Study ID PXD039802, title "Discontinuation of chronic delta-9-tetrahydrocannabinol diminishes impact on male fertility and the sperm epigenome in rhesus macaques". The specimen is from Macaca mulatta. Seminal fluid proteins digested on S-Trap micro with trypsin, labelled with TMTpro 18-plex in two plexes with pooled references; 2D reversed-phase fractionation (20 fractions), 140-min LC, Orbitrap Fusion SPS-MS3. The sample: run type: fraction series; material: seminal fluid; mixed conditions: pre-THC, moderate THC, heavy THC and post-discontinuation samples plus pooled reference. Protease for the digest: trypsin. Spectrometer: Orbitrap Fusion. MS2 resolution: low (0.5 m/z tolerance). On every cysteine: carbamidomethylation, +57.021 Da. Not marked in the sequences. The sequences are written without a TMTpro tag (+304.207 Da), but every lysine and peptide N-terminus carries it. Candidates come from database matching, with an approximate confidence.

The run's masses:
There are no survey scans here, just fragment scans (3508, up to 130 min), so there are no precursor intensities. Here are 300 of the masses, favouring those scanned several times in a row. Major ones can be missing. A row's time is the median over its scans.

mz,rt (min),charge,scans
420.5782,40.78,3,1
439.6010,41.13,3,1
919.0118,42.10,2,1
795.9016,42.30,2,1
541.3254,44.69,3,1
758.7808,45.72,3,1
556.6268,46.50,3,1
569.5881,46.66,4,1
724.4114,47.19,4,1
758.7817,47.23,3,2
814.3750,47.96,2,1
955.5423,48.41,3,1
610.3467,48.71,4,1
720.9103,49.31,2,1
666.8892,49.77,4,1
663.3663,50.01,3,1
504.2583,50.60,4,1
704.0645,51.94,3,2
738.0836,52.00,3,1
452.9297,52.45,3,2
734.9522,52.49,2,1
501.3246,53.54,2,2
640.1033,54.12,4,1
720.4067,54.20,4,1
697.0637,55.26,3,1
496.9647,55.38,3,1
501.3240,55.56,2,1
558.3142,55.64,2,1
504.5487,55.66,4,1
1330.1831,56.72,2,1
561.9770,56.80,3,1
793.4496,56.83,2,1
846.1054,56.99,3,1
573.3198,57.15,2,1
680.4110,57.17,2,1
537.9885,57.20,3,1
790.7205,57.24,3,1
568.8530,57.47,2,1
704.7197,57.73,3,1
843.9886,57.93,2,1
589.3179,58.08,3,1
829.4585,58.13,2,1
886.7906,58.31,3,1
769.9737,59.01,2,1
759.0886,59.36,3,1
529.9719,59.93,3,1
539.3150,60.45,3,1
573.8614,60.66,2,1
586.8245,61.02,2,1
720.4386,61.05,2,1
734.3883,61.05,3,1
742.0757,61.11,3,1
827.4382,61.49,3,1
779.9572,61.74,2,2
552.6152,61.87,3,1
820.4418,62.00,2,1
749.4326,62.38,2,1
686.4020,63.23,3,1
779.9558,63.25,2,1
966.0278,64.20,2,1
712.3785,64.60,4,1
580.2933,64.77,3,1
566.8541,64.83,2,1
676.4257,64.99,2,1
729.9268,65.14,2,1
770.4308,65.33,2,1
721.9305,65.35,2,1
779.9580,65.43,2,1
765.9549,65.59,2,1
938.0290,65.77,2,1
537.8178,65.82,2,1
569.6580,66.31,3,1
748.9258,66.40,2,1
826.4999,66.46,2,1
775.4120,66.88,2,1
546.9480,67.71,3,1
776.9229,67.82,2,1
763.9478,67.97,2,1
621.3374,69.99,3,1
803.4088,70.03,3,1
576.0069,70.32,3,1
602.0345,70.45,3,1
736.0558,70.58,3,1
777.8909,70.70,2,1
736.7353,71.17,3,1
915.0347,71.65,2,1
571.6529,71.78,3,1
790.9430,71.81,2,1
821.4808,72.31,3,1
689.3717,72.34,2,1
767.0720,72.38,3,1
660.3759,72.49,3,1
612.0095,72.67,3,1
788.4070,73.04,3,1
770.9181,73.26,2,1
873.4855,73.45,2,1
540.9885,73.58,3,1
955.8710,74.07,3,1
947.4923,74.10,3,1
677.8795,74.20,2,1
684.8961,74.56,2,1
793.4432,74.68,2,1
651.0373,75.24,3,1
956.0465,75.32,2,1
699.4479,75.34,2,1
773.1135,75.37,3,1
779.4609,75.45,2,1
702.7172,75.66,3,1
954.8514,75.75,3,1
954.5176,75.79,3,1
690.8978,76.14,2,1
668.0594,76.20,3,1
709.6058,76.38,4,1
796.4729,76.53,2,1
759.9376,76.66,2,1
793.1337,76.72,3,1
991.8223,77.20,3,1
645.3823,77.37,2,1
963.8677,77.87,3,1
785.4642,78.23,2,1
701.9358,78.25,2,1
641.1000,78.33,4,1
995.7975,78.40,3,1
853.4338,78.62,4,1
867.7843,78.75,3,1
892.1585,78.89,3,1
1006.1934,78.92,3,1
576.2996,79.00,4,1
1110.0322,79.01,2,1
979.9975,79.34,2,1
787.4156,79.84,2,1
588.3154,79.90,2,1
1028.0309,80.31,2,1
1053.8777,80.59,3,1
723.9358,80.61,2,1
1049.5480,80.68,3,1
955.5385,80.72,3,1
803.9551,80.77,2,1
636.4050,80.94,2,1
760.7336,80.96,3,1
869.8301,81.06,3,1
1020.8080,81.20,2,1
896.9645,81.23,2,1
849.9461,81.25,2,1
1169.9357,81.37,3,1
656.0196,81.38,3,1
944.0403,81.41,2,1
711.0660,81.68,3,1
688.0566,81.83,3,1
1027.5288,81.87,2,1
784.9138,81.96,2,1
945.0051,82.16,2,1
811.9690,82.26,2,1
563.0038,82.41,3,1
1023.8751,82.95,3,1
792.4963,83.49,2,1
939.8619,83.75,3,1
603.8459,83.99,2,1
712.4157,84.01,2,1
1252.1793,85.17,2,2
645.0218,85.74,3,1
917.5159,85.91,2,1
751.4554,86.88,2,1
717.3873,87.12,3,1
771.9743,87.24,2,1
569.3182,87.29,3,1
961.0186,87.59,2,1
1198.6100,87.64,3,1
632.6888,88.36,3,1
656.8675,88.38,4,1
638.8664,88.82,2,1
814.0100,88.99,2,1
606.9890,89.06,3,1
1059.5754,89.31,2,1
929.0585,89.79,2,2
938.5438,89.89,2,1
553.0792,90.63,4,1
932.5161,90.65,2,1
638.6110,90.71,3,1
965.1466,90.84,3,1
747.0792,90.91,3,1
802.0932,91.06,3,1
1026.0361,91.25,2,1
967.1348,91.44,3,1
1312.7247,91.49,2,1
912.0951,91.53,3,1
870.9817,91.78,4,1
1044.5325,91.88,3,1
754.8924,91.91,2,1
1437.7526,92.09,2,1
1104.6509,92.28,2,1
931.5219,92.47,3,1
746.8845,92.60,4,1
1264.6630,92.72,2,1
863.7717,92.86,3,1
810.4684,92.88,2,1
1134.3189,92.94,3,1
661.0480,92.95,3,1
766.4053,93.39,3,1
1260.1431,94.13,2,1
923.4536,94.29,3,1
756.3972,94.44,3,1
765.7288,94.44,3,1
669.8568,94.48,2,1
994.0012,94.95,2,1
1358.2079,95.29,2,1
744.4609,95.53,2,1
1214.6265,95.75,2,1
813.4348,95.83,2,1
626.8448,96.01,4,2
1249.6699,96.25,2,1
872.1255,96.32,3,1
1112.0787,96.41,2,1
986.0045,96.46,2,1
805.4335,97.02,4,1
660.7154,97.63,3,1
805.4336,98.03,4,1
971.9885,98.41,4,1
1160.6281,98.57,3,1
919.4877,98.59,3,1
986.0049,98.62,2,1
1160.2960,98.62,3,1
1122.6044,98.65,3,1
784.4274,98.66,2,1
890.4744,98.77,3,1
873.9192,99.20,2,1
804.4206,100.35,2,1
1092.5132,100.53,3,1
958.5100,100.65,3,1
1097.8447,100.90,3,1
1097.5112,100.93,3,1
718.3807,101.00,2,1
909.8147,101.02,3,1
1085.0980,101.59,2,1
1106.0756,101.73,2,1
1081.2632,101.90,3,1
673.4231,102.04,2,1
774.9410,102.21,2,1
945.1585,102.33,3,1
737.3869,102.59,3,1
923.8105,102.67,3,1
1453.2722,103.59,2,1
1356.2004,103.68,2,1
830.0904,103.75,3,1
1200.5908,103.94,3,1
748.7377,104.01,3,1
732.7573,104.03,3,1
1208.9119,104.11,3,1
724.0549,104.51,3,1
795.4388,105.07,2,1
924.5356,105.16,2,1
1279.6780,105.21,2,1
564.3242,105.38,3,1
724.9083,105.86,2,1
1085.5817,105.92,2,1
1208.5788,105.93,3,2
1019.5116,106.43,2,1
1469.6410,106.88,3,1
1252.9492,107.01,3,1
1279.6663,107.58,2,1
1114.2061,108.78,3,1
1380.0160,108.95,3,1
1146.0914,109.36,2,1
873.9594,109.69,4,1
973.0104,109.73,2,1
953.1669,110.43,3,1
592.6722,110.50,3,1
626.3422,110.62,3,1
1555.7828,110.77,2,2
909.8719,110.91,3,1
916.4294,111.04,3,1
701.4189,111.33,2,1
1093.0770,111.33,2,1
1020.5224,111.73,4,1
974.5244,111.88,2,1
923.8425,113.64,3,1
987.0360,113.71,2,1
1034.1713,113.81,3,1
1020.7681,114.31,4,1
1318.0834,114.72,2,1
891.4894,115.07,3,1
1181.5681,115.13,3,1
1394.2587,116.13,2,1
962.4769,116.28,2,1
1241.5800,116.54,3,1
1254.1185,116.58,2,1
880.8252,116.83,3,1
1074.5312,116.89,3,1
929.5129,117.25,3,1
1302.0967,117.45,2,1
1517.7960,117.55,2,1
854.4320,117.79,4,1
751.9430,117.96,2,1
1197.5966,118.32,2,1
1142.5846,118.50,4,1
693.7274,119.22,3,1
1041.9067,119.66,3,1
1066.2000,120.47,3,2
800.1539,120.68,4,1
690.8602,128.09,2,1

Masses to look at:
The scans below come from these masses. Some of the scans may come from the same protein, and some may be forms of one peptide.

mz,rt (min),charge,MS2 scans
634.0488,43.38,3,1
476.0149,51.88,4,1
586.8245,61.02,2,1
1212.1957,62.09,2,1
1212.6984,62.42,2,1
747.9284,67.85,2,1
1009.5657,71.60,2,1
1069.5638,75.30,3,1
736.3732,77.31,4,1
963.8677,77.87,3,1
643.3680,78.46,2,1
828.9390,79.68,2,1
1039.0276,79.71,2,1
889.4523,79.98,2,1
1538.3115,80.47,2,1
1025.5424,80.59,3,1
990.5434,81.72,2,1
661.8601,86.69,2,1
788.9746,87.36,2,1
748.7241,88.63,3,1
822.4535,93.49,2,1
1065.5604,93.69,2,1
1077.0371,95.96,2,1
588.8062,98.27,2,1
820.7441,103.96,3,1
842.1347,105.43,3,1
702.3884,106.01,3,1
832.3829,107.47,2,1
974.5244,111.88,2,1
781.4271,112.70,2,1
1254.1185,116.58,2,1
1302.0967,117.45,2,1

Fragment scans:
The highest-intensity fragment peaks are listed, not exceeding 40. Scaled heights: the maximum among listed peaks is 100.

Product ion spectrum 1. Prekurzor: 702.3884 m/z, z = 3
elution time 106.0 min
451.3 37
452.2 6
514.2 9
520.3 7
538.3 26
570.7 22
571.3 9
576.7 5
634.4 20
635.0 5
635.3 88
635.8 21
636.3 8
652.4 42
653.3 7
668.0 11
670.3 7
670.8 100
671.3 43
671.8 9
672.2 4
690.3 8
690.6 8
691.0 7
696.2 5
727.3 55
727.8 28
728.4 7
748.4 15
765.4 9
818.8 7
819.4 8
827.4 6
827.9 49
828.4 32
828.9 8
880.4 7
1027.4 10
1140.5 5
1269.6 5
Likeliest peptide: VTDEMFLEALNSK (prob. 99%)
Labelled peaks: 451.3 (y1), 452.2 (y1+i), 514.2 (b6^2), 520.3 (y2-H2O), 538.3 (y2), 570.7 (b7^2), 634.4 (y3-H2O), 635.3 (b8^2), 652.4 (y3), 653.3 (y3+i), 670.8 (b9^2), 727.3 (b10^2), 748.4 (y4-NH3), 765.4 (y4), 818.8 (b12-H2O^2), 827.9 (b12^2), 880.4 (b5), 1027.4 (b6), 1140.5 (b7), 1269.6 (b8)

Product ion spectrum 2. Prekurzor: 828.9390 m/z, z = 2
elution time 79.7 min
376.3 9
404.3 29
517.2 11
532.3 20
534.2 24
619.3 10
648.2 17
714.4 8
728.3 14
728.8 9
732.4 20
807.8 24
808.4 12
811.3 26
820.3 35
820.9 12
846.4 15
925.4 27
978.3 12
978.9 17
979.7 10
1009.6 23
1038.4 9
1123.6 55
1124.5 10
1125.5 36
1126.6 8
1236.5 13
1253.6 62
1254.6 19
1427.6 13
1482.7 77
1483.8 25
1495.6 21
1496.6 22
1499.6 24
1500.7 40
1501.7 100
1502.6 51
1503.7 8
Likeliest peptide: VQSINYNPFDR (prob. 99%)
Labelled peaks: 376.3 (a1), 404.3 (b1), 517.2 (y4-NH3), 532.3 (b2), 534.2 (y4), 619.3 (b3), 648.2 (y5), 714.4 (b4-H2O), 732.4 (b4), 811.3 (y6), 820.3 (precursor-H2O^2), 820.9 (precursor-NH3^2), 846.4 (b5), 925.4 (y7), 1009.6 (b6), 1038.4 (y8), 1123.6 (b7), 1124.5 (b7+i), 1125.5 (y9), 1126.6 (y9+i), 1236.5 (y10-NH3), 1253.6 (y10), 1254.6 (y10+i), 1482.7 (b10), 1483.8 (b10+i)

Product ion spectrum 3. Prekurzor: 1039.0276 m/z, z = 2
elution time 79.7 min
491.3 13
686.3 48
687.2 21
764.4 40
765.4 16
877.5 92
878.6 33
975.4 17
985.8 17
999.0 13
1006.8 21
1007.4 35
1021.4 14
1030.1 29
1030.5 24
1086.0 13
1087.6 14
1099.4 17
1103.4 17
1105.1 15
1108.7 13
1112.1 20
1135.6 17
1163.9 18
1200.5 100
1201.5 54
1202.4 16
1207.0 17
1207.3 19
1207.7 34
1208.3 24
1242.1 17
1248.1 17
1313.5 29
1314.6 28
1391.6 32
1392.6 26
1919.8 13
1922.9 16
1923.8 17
Likeliest peptide: none found

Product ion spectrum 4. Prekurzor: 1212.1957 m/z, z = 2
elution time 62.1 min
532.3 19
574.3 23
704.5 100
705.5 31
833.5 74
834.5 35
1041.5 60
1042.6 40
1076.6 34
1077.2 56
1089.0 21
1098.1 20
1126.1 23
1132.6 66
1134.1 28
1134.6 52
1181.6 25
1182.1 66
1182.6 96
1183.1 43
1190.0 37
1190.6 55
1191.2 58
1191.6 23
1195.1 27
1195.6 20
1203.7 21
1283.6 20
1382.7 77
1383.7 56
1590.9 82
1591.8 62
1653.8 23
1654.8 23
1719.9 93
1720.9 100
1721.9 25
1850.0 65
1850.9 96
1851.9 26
Likeliest peptide: LRPVAAEVYGTEEKPR (prob. 90%)
Labelled peaks: 574.3 (b2), 704.5 (y3), 705.5 (y3+i), 833.5 (y4), 834.5 (y4+i), 1041.5 (b7), 1042.6 (b7+i), 1076.6 (b14^2), 1283.6 (y8), 1382.7 (y9), 1383.7 (y9+i), 1590.9 (b12), 1591.8 (b12+i), 1653.8 (y12), 1654.8 (y12+i), 1719.9 (b13), 1720.9 (b13+i), 1850.0 (y14)

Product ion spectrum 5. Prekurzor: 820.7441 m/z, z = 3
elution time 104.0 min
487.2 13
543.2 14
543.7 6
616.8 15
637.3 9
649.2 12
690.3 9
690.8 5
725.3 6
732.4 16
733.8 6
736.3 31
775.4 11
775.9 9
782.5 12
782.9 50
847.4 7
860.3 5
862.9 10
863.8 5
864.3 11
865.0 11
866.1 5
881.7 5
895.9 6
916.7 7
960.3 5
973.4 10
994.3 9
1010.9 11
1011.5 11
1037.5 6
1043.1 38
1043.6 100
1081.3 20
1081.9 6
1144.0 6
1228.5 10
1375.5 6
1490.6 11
Likeliest peptide: AFNVPHDFFSFN[Deamidated]SEEIVR (prob. 99%)
Labelled peaks: 543.2 (b7^2 or y13^3), 616.8 (b8^2), 637.3 (b3), 690.3 (b9^2), 732.4 (y6), 733.8 (b10^2), 736.3 (b4), 847.4 (y7), 862.9 (y14^2), 865.0 (b12^2), 960.3 (y16-H2O^2), 973.4 (b14^2), 994.3 (y8), 1037.5 (b15^2), 1043.1 (y17^2), 1081.3 (y9), 1144.0 (b17^2), 1228.5 (y10), 1375.5 (y11), 1490.6 (y12)

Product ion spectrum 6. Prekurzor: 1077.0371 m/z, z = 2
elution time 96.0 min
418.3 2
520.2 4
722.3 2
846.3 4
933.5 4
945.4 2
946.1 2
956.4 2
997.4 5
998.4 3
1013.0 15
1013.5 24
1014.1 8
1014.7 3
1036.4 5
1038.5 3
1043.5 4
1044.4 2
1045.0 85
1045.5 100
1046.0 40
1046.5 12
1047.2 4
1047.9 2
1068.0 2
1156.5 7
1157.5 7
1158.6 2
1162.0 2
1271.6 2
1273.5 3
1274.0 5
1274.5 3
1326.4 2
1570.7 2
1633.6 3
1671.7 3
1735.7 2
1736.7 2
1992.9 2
Likeliest peptide: LGM[Oxidation]M[Oxidation]IDLSYASDTLMR (prob. 90%)
Labelled peaks: 418.3 (b1), 520.2 (y4), 722.3 (y6), 956.4 (y8), 997.4 (b6), 998.4 (b6+i), 1043.5 (y9), 1044.4 (y9+i), 1068.0 (precursor-H2O^2), 1156.5 (y10), 1271.6 (y11), 1633.6 (b12), 1735.7 (y15), 1736.7 (y15+i)

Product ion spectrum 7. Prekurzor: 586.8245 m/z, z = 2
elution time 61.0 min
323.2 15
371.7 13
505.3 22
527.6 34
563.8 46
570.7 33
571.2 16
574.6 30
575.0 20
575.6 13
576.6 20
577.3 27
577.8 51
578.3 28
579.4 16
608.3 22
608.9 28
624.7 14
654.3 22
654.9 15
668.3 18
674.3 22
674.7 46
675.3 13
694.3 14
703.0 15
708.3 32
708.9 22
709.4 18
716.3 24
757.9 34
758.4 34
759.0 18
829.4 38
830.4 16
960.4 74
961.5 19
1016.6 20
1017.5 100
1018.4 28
Likeliest peptide: VTPNLMGH (prob. 99%)
Labelled peaks: 505.3 (b2), 571.2 (y5), 577.8 (precursor-H2O^2), 668.3 (y6), 716.3 (b4), 829.4 (b5), 830.4 (b5+i), 960.4 (b6), 961.5 (b6+i), 1017.5 (b7), 1018.4 (b7+i)

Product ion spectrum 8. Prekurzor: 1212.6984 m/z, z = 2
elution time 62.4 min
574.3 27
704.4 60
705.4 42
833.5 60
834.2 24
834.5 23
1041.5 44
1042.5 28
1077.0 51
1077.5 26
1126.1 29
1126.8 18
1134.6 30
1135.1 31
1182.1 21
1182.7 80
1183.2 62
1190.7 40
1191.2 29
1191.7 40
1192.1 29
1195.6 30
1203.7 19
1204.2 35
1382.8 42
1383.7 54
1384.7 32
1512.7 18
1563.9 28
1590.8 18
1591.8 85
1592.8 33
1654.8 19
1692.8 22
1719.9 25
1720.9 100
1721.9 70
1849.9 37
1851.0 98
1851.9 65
Likeliest peptide: unknown

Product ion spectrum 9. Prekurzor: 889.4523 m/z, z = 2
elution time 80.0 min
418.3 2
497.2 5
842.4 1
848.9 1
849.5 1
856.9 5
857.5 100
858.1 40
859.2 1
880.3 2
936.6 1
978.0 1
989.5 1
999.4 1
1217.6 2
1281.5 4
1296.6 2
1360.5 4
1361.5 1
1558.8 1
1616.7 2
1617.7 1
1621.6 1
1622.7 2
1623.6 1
Likeliest peptide: INFYM[Oxidation]YEGPAPR (prob. 90%)
Labelled peaks: 418.3 (b1), 497.2 (y5), 842.4 (b4), 880.3 (precursor-H2O^2), 989.5 (b5), 1281.5 (b7), 1360.5 (y11), 1361.5 (y11+i)

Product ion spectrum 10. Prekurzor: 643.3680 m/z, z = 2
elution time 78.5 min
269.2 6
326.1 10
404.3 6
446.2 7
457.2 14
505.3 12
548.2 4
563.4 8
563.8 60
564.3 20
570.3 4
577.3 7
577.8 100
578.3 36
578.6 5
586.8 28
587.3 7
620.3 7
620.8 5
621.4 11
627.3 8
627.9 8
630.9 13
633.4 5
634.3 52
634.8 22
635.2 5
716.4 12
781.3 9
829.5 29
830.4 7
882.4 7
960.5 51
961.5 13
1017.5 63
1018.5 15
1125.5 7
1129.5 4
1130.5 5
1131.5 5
Against scan 7, this peptide measures about 113.09 Da heavier. Shared peaks include scan 7's b2, b4, b5, b6 and b7. Shifted by that mass: scan 7's y6 to 781.3 (y7 here).
Likeliest peptide: VTPNLMGHL (prob. 99%)
Labelled peaks: 269.2 (y2), 326.1 (y3), 404.3 (b1), 457.2 (y4), 505.3 (b2), 570.3 (y5), 577.8 (b8^2), 634.3 (precursor-H2O^2), 716.4 (b4), 781.3 (y7), 829.5 (b5), 830.4 (b5+i), 882.4 (y8), 960.5 (b6), 961.5 (b6+i), 1017.5 (b7), 1018.5 (b7+i)

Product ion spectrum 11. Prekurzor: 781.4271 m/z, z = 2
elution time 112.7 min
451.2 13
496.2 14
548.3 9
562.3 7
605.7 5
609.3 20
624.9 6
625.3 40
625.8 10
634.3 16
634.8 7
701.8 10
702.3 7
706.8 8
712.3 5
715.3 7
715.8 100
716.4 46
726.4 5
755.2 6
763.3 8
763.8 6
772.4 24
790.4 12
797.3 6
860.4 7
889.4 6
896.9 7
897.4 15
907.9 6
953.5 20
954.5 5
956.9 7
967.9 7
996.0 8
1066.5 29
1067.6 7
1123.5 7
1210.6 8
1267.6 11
Likeliest peptide: IDSGLYLGSGYL (prob. 99%)
Labelled peaks: 496.2 (y5), 609.3 (y6), 790.4 (b5), 953.5 (b6), 954.5 (b6+i), 1066.5 (b7), 1067.6 (b7+i), 1123.5 (b8), 1210.6 (b9), 1267.6 (b10)

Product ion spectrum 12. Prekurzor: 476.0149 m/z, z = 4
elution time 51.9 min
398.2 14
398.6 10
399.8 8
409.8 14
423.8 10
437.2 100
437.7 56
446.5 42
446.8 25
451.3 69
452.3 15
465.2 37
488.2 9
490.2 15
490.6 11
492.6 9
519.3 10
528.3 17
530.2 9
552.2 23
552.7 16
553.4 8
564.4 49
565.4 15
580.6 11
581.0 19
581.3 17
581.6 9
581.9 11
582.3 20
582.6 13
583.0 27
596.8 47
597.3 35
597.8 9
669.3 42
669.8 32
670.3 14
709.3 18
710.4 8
Likeliest peptide: CPFHEQPHLK (prob. 99%)
Labelled peaks: 437.2 (a1), 451.3 (y1), 452.3 (y1+i), 465.2 (b1), 488.2 (b5^2), 528.3 (y6^2), 552.2 (b6^2), 564.4 (y2), 565.4 (y2+i), 596.8 (y7^2), 669.3 (b8^2), 709.3 (b3), 710.4 (b3+i)

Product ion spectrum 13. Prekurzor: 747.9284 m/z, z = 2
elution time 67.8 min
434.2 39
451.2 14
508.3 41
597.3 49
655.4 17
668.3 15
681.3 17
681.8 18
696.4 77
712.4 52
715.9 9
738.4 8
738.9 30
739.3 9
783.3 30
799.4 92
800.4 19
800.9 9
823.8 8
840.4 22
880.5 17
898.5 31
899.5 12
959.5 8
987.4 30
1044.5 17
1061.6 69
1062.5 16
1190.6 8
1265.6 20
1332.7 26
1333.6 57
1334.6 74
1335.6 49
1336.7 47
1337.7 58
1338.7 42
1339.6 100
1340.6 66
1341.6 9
Likeliest peptide: EYVSGFGK (prob. 99%)
Labelled peaks: 434.2 (b1), 451.2 (y1), 508.3 (y2), 597.3 (b2), 655.4 (y3), 668.3 (a3), 696.4 (b3), 712.4 (y4), 738.9 (precursor-H2O^2), 783.3 (b4), 799.4 (y5), 800.4 (y5+i), 840.4 (b5), 880.5 (y6-H2O), 898.5 (y6), 899.5 (y6+i), 959.5 (a6), 987.4 (b6), 1044.5 (b7), 1061.6 (y7), 1062.5 (y7+i)

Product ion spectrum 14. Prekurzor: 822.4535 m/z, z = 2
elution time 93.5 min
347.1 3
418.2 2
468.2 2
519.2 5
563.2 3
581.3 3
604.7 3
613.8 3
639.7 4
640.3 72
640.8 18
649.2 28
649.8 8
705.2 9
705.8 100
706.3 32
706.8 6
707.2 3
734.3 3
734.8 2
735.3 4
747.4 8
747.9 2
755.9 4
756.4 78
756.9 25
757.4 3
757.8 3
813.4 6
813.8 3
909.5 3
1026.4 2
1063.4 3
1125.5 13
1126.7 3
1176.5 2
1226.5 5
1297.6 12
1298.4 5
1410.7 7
Likeliest peptide: YLGPQYVTAITN (prob. 90%)
Labelled peaks: 347.1 (y3), 418.2 (y4), 468.2 (b1), 519.2 (y5), 563.2 (b2-H2O), 581.3 (b2), 735.3 (b4), 813.4 (precursor-H2O^2), 909.5 (y8), 1026.4 (b6), 1063.4 (y10), 1125.5 (b7), 1126.7 (b7+i), 1176.5 (y11), 1226.5 (b8), 1297.6 (b9), 1298.4 (b9+i), 1410.7 (b10)

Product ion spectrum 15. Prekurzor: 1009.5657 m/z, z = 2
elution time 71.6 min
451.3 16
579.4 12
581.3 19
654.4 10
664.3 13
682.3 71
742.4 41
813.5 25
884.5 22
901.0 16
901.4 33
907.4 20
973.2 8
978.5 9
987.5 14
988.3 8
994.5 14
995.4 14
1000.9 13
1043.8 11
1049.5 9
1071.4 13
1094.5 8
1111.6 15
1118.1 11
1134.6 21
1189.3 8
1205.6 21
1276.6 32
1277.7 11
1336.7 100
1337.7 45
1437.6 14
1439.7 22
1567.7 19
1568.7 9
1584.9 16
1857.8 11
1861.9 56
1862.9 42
Likeliest peptide: EFTPQVQAAYQK (prob. 99%)
Labelled peaks: 451.3 (y1), 579.4 (y2), 581.3 (b2), 654.4 (a3), 664.3 (b3-H2O), 682.3 (b3), 742.4 (y3), 813.5 (y4), 884.5 (y5), 907.4 (b5), 978.5 (a6), 994.5 (y6-H2O), 995.4 (y6-NH3), 1094.5 (y7-NH3), 1111.6 (y7), 1134.6 (b7), 1205.6 (b8), 1276.6 (b9), 1277.7 (b9+i), 1336.7 (y9), 1337.7 (y9+i), 1439.7 (b10), 1567.7 (b11), 1568.7 (b11+i), 1584.9 (y11)

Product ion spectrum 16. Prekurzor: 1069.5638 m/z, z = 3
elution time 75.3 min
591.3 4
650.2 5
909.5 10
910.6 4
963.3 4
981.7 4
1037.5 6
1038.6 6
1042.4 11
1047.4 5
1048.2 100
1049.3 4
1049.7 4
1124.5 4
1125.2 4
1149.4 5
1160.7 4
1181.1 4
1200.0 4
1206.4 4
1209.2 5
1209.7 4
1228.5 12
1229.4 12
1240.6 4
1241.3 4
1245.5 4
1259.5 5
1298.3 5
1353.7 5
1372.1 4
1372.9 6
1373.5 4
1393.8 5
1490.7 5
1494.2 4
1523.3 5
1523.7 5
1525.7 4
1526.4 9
Likeliest peptide: DIQM[Oxidation]TQSPSSLSASVGDKVTITCR picked at isotope +1 (prob. 90%)
Labelled peaks: 591.3 (y7^2), 650.2 (y5), 909.5 (b5), 910.6 (b5+i), 1037.5 (b6), 1124.5 (b7), 1149.4 (y19^2), 1229.4 (b18^2), 1353.7 (y9), 1393.8 (y23^2), 1490.7 (b11-H2O)

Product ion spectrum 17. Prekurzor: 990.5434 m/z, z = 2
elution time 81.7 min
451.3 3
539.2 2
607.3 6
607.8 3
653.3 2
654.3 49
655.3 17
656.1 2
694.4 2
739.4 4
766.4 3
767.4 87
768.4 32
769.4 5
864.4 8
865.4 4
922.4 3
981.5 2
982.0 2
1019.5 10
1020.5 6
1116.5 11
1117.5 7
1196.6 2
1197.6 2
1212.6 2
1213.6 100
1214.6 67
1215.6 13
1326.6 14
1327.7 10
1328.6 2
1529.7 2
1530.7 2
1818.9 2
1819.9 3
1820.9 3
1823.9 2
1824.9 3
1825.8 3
Likeliest peptide: SFDIPPPPMNEK (prob. 99%)
Labelled peaks: 451.3 (y1), 539.2 (b2), 607.3 (y8^2), 654.3 (b3), 655.3 (b3+i), 694.4 (y3), 739.4 (a4), 767.4 (b4), 768.4 (b4+i), 864.4 (b5), 865.4 (b5+i), 922.4 (y5), 1019.5 (y6), 1020.5 (y6+i), 1116.5 (y7), 1117.5 (y7+i), 1196.6 (y8-NH3), 1197.6 (y8-NH3+i), 1213.6 (y8), 1214.6 (y8+i), 1326.6 (y9), 1327.7 (y9+i), 1529.7 (b11), 1530.7 (b11+i)

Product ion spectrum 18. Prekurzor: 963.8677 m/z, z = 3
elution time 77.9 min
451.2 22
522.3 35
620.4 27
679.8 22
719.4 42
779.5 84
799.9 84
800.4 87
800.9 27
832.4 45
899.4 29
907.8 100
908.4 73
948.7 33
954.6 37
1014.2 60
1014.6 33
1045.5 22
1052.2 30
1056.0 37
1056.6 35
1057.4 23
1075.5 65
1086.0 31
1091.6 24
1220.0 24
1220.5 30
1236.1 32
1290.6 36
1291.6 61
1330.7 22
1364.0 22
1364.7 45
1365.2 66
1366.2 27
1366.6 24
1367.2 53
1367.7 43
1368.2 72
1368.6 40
Likeliest peptide: DVTVLQN[Deamidated]TDGKNTDAWAK (prob. 70%); or DVTVLQ[Deamidated]NTDGKNTDAWAK (prob. 15%); or DVTVLQNTDGKN[Deamidated]TDAWAK (prob. 10%)
The fragments leave the site open.
Labelled peaks (top candidate): 451.2 (y1), 522.3 (y2), 620.4 (b3), 719.4 (b4), 779.5 (y4), 800.4 (y9^2), 832.4 (b5), 899.4 (y11-NH3^2 or y11-H2O^2), 907.8 (y11^2), 1056.0 (b14^2), 1075.5 (b7), 1086.0 (y14^2), 1091.6 (b15^2 or y7-H2O), 1220.5 (b17^2), 1236.1 (y17^2), 1291.6 (b9), 1330.7 (b10-H2O)

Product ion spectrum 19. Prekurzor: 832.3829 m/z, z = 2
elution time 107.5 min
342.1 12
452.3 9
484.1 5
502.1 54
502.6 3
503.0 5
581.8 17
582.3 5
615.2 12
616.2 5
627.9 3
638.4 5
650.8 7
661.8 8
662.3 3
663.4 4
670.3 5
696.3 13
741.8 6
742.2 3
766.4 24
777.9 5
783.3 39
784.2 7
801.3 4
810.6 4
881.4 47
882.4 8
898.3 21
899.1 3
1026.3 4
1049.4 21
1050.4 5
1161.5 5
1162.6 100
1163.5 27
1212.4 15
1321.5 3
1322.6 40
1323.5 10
Likeliest peptide: FWQDPALCCY (prob. 99%)
Labelled peaks: 342.1 (y2), 452.3 (b1), 484.1 (y3-H2O), 502.1 (y3), 615.2 (y4), 616.2 (y4+i), 638.4 (b2), 766.4 (b3), 783.3 (y6), 784.2 (y6+i), 881.4 (b4), 882.4 (b4+i), 898.3 (y7), 899.1 (y7+i), 1026.3 (y8), 1049.4 (b6), 1050.4 (b6+i), 1162.6 (b7), 1163.5 (b7+i), 1212.4 (y9), 1322.6 (b8), 1323.5 (b8+i)

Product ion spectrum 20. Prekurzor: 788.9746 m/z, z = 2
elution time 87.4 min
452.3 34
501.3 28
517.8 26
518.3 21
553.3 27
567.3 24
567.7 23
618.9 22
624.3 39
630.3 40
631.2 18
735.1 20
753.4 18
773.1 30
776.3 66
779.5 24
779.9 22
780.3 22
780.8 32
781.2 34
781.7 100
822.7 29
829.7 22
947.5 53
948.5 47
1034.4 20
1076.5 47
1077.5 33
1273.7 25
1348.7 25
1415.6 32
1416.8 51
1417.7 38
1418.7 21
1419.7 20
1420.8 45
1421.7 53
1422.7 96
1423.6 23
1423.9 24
Likeliest peptide: PVEGYLAVAVVR (prob. 50%)
Labelled peaks: 501.3 (b2), 630.3 (b3), 631.2 (b3+i), 779.9 (precursor-H2O^2), 780.8 (precursor-NH3^2), 947.5 (y9), 1034.4 (b7), 1076.5 (y10), 1077.5 (y10+i)

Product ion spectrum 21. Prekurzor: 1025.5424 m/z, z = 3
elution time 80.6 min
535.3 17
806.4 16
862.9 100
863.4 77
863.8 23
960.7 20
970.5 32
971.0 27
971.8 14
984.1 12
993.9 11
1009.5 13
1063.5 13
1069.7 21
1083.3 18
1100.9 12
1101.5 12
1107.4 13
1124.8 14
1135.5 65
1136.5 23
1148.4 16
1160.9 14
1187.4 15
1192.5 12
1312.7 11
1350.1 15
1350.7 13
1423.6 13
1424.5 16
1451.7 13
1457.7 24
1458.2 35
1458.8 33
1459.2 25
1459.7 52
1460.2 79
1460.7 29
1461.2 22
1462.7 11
Likeliest peptide: AWEDTLDKYCDREYAVK (prob. 90%)
Labelled peaks: 535.3 (y6^2), 806.4 (b4), 970.5 (y10^2), 1069.7 (y6), 1135.5 (b7), 1136.5 (b7+i), 1192.5 (y14^2), 1312.7 (b16^2), 1350.1 (y16^2)

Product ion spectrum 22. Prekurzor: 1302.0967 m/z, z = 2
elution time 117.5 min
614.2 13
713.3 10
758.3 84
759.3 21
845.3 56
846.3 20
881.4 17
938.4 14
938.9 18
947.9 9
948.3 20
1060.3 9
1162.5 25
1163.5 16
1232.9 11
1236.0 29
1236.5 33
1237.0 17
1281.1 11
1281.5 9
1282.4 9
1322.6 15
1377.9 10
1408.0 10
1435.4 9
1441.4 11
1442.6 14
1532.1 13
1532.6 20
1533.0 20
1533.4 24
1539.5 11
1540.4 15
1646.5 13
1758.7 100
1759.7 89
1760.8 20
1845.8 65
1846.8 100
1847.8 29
Against scan 19, the neutral mass is about 939.43 Da heavier. The peaks in common include that scan's b4, b7 and b8. Shifted by that mass: that scan's y2 to 1281.5 (y11 here), y3 to 1441.4 (y12 here).
Likeliest peptide: FWQDPALCCYLSPGDEQVN (prob. 90%)
Labelled peaks: 758.3 (y7), 759.3 (y7+i), 845.3 (y8), 846.3 (y8+i), 881.4 (b4), 1162.5 (b7), 1163.5 (b7+i), 1281.5 (y11), 1282.4 (y11+i), 1322.6 (b8), 1441.4 (y12), 1758.7 (b11), 1759.7 (b11+i), 1845.8 (b12)

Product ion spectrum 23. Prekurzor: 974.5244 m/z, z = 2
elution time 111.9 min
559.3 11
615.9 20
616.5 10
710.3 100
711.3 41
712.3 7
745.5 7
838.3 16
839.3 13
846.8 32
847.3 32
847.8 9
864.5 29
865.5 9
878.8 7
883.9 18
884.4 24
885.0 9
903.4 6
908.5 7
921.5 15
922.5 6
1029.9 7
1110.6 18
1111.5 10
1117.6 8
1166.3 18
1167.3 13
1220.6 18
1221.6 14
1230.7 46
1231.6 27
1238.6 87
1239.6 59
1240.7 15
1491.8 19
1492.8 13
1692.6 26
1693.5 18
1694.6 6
Likeliest peptide: VLEVYTTQPGVQFY (prob. 90%)
Labelled peaks: 710.3 (y6), 711.3 (y6+i), 745.5 (b4), 838.3 (y7), 908.5 (b5), 921.5 (y8-H2O), 1110.6 (b7), 1111.5 (b7+i), 1220.6 (b8-H2O), 1238.6 (b8), 1239.6 (b8+i), 1491.8 (b11), 1492.8 (b11+i)

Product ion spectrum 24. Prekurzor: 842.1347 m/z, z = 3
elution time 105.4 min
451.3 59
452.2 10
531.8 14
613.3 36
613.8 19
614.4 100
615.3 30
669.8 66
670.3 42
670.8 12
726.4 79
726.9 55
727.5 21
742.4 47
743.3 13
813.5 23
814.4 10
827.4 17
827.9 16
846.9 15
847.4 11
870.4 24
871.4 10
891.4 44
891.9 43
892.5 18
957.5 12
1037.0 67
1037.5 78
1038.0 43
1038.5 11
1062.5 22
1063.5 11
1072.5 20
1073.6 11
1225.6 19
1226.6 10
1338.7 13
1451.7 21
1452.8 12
Likeliest peptide: unknown

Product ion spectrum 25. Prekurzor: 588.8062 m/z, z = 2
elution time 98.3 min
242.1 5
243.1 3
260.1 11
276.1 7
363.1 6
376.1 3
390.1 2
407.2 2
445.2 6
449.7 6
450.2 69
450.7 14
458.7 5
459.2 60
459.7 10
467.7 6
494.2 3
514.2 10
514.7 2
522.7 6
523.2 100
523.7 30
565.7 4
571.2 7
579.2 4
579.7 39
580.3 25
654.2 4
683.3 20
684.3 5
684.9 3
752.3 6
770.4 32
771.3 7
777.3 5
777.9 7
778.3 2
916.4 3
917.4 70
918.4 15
Likeliest peptide: AFCSFQI (prob. 98%)
Labelled peaks: 242.1 (y2-H2O), 260.1 (y2), 376.1 (b1), 390.1 (y3-NH3), 407.2 (y3), 494.2 (y4), 523.2 (b2), 579.7 (precursor-H2O^2), 654.2 (y5), 683.3 (b3), 684.3 (b3+i), 752.3 (b4-H2O), 770.4 (b4), 771.3 (b4+i), 917.4 (b5), 918.4 (b5+i)

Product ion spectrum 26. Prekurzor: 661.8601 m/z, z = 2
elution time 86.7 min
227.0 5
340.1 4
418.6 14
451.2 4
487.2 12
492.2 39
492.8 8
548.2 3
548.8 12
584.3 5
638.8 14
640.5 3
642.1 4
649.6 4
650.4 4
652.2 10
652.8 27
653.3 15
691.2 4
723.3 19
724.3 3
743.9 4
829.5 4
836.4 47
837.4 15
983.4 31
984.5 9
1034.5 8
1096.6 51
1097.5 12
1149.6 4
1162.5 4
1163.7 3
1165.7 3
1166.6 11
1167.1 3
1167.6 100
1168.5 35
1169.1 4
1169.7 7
Likeliest peptide: SMEAIFLAH (prob. 99%)
Labelled peaks: 227.0 (y2), 340.1 (y3), 487.2 (y4), 652.2 (b3), 652.8 (precursor-H2O^2), 723.3 (b4), 724.3 (b4+i), 836.4 (b5), 837.4 (b5+i), 983.4 (b6), 984.5 (b6+i), 1096.6 (b7), 1097.5 (b7+i), 1149.6 (b8-H2O), 1167.6 (b8), 1168.5 (b8+i)

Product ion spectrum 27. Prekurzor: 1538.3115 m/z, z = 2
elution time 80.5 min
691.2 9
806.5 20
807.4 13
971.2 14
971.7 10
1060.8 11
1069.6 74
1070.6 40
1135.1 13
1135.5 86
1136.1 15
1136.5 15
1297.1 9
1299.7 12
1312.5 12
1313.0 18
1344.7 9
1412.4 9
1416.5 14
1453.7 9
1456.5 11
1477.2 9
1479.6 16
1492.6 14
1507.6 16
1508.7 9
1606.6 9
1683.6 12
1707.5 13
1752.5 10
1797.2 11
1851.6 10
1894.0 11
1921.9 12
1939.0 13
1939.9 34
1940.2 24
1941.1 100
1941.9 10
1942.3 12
Likeliest peptide: AWEDTLDKYCDREYAVK picked at isotope +1 (prob. 90%)
Labelled peaks: 691.2 (b3), 806.5 (b4), 807.4 (b4+i), 1069.6 (y6), 1070.6 (y6+i), 1135.1 (y13^2), 1135.5 (b7), 1344.7 (y8), 1507.6 (y9), 1508.7 (y9+i), 1939.9 (y10)

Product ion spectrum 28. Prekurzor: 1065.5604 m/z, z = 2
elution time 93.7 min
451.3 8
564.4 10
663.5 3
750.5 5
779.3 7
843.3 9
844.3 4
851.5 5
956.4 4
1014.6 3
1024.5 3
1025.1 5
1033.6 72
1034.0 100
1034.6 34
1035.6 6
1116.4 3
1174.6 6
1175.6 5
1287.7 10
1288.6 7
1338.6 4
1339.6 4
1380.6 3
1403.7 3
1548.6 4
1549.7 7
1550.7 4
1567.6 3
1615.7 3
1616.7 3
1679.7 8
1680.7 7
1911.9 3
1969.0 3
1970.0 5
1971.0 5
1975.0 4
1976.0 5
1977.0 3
Likeliest peptide: M[Oxidation]EFDICYTSVLK (prob. 99%)
Labelled peaks: 451.3 (y1), 564.4 (y2), 663.5 (y3), 750.5 (y4), 843.3 (b4), 844.3 (b4+i), 851.5 (y5), 956.4 (b5), 1014.6 (y6), 1116.4 (b6), 1174.6 (y7), 1175.6 (y7+i), 1287.7 (y8), 1288.6 (y8+i), 1380.6 (b8), 1548.6 (b10-H2O), 1549.7 (y10), 1550.7 (y10+i), 1679.7 (b11), 1680.7 (b11+i)

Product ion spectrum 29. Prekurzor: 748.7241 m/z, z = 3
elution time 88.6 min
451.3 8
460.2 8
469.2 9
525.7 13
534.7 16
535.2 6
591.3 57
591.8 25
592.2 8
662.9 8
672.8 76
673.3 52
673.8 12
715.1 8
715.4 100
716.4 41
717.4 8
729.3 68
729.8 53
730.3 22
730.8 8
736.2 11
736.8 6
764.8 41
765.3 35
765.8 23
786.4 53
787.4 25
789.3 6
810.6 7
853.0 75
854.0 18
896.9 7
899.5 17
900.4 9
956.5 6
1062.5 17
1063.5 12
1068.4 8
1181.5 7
Likeliest peptide: no reliable match

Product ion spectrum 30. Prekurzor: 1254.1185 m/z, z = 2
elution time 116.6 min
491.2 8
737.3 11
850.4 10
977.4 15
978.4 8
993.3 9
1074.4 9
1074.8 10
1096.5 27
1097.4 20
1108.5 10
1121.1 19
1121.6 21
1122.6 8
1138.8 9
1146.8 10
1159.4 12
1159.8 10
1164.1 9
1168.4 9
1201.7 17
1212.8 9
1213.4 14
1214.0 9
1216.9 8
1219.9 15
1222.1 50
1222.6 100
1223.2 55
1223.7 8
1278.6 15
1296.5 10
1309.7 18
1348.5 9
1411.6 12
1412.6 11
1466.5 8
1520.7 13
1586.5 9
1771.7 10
Likeliest peptide: ADFVLMDTVSM[Oxidation]PEFMANLR (prob. 70%); or ADFVLMDTVSMPEFM[Oxidation]ANLR (prob. 15%)
The fragments leave the site open.
Labelled peaks (top candidate): 491.2 (b2), 737.3 (b4), 850.4 (b5), 977.4 (y8), 978.4 (y8+i), 1096.5 (b7), 1097.4 (b7+i), 1278.6 (b9-H2O), 1296.5 (b9), 1411.6 (y12), 1412.6 (y12+i)

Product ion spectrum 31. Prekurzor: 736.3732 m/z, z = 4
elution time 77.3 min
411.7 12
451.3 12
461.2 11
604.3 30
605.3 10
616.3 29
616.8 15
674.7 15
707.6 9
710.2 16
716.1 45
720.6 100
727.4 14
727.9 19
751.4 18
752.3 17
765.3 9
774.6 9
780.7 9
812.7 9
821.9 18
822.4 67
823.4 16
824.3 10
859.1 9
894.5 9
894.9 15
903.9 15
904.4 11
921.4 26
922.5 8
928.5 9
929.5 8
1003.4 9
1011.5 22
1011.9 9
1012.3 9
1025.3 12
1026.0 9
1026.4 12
Likeliest peptide: ALDFAVSEYNKASNDM[Oxidation]YHSR (prob. 99%)
Labelled peaks: 604.3 (b3), 605.3 (b3+i), 751.4 (b4), 765.3 (y10^2), 821.9 (y11^2), 822.4 (b5), 823.4 (b5+i), 824.3 (y6), 894.5 (y12-H2O^2 or b18^3), 903.9 (y12^2), 921.4 (b6), 922.5 (b6+i), 1011.5 (y14^2), 1025.3 (y8)

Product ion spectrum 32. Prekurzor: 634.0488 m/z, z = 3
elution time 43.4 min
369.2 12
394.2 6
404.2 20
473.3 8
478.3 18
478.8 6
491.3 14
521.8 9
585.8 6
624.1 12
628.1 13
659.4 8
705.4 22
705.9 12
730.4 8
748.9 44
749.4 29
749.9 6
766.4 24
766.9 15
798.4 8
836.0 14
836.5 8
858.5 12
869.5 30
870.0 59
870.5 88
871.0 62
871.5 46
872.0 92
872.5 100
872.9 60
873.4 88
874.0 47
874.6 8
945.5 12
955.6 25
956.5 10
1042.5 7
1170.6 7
Likeliest peptide: VSPAAGASPGKPPR (prob. 99%)
Labelled peaks: 369.2 (y3), 394.2 (b6^2), 404.2 (b1), 478.3 (y6^2), 491.3 (b2), 521.8 (y7^2 or b9^2), 585.8 (y9^2), 628.1 (precursor-H2O^3), 659.4 (b4), 705.4 (y12^2), 730.4 (b5), 748.9 (y13^2), 766.4 (b11^2), 858.5 (b7 or y5), 945.5 (b8), 955.6 (y6), 956.5 (y6+i), 1170.6 (y9)

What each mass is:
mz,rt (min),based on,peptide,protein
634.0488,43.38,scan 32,VSPAAGASPGKPPR,CST3
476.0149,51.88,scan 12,CPFHEQPHLK,CST3
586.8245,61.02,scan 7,VTPNLMGH,ECM1
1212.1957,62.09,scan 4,LRPVAAEVYGTEEKPR,LTF
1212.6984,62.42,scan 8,not assigned,-
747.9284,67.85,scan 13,EYVSGFGK,ENPP3
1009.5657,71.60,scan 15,EFTPQVQAAYQK,HBB (or a close relative)
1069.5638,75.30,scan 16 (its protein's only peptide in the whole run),DIQM[Oxidation]TQSPSSLSASVGDKVTITCR picked at isotope +1,IGKV1-18 (rests on one peptide)
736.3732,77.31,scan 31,ALDFAVSEYNKASNDM[Oxidation]YHSR,CST3
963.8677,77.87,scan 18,DVTVLQN[Deamidated]TDGKNTDAWAK (site uncertain),LTF
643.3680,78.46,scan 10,VTPNLMGHL,ECM1
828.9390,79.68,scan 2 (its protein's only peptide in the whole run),VQSINYNPFDR,OLFM4 (rests on one peptide)
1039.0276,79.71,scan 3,not assigned,-
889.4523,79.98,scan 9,INFYM[Oxidation]YEGPAPR,ENPP3
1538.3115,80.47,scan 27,AWEDTLDKYCDREYAVK picked at isotope +1,ECM1
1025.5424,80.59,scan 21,AWEDTLDKYCDREYAVK,ECM1
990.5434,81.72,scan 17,SFDIPPPPMNEK,PGAM2
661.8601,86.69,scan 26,SMEAIFLAH,ENPP3
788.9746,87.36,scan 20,PVEGYLAVAVVR (only a guess),"LTF, if the peptide is right"
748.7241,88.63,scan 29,not assigned,-
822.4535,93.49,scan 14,YLGPQYVTAITN,LTF
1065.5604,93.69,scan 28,M[Oxidation]EFDICYTSVLK,PGAM2
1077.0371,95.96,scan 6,LGM[Oxidation]M[Oxidation]IDLSYASDTLMR,DPEP3
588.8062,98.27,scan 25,AFCSFQI,CST3
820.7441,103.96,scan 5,AFNVPHDFFSFN[Deamidated]SEEIVR,ENPP3
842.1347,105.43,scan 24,not assigned,-
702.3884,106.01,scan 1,VTDEMFLEALNSK,MYO1D
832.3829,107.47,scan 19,FWQDPALCCY,ECM1
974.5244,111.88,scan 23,VLEVYTTQPGVQFY,GALM
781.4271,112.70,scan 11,IDSGLYLGSGYL,LTF
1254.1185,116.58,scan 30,ADFVLMDTVSM[Oxidation]PEFMANLR (site uncertain),MYO1D
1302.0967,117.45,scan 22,FWQDPALCCYLSPGDEQVN,ECM1

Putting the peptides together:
- Scans 1 and 30: 2 peptides of Unconventional myosin-Id (MYO1D, F7GTU3). These scans cover residues 12-30 and 466-478 of its 1006 residues.
- Scans 4, 11, 14 and 18: 4 peptides of Lactotransferrin (LTF, F7BYZ5). These scans cover residues 93-108, 370-381, 603-620 and 718-729 of its 747 residues. Scan 20 may belong here too.
- Scans 5, 9, 13 and 26: 4 peptides of Ectonucleotide pyrophosphatase/phosphodiesterase family member 3 (ENPP3, F6TH66). These scans cover residues 393-404, 407-424, 490-498 and 628-635 of its 874 residues.
- Scans 7, 10, 19, 21, 22 and 27: 5 peptides of Extracellular matrix protein 1 (ECM1, A0A5K1UPK1). These scans cover residues 388-404, 444-452 and 506-524 of its 567 residues.
- Scans 12, 25, 31 and 32: 4 peptides of Cystatin-C (CST3, O19092). These scans cover residues 21-34, 52-71, 109-118 and 121-127 of its 146 residues.
- Scans 17 and 28: 2 peptides of Phosphoglycerate mutase (PGAM2, G7MLE5). These scans cover residues 50-61 and 118-129 of its 253 residues.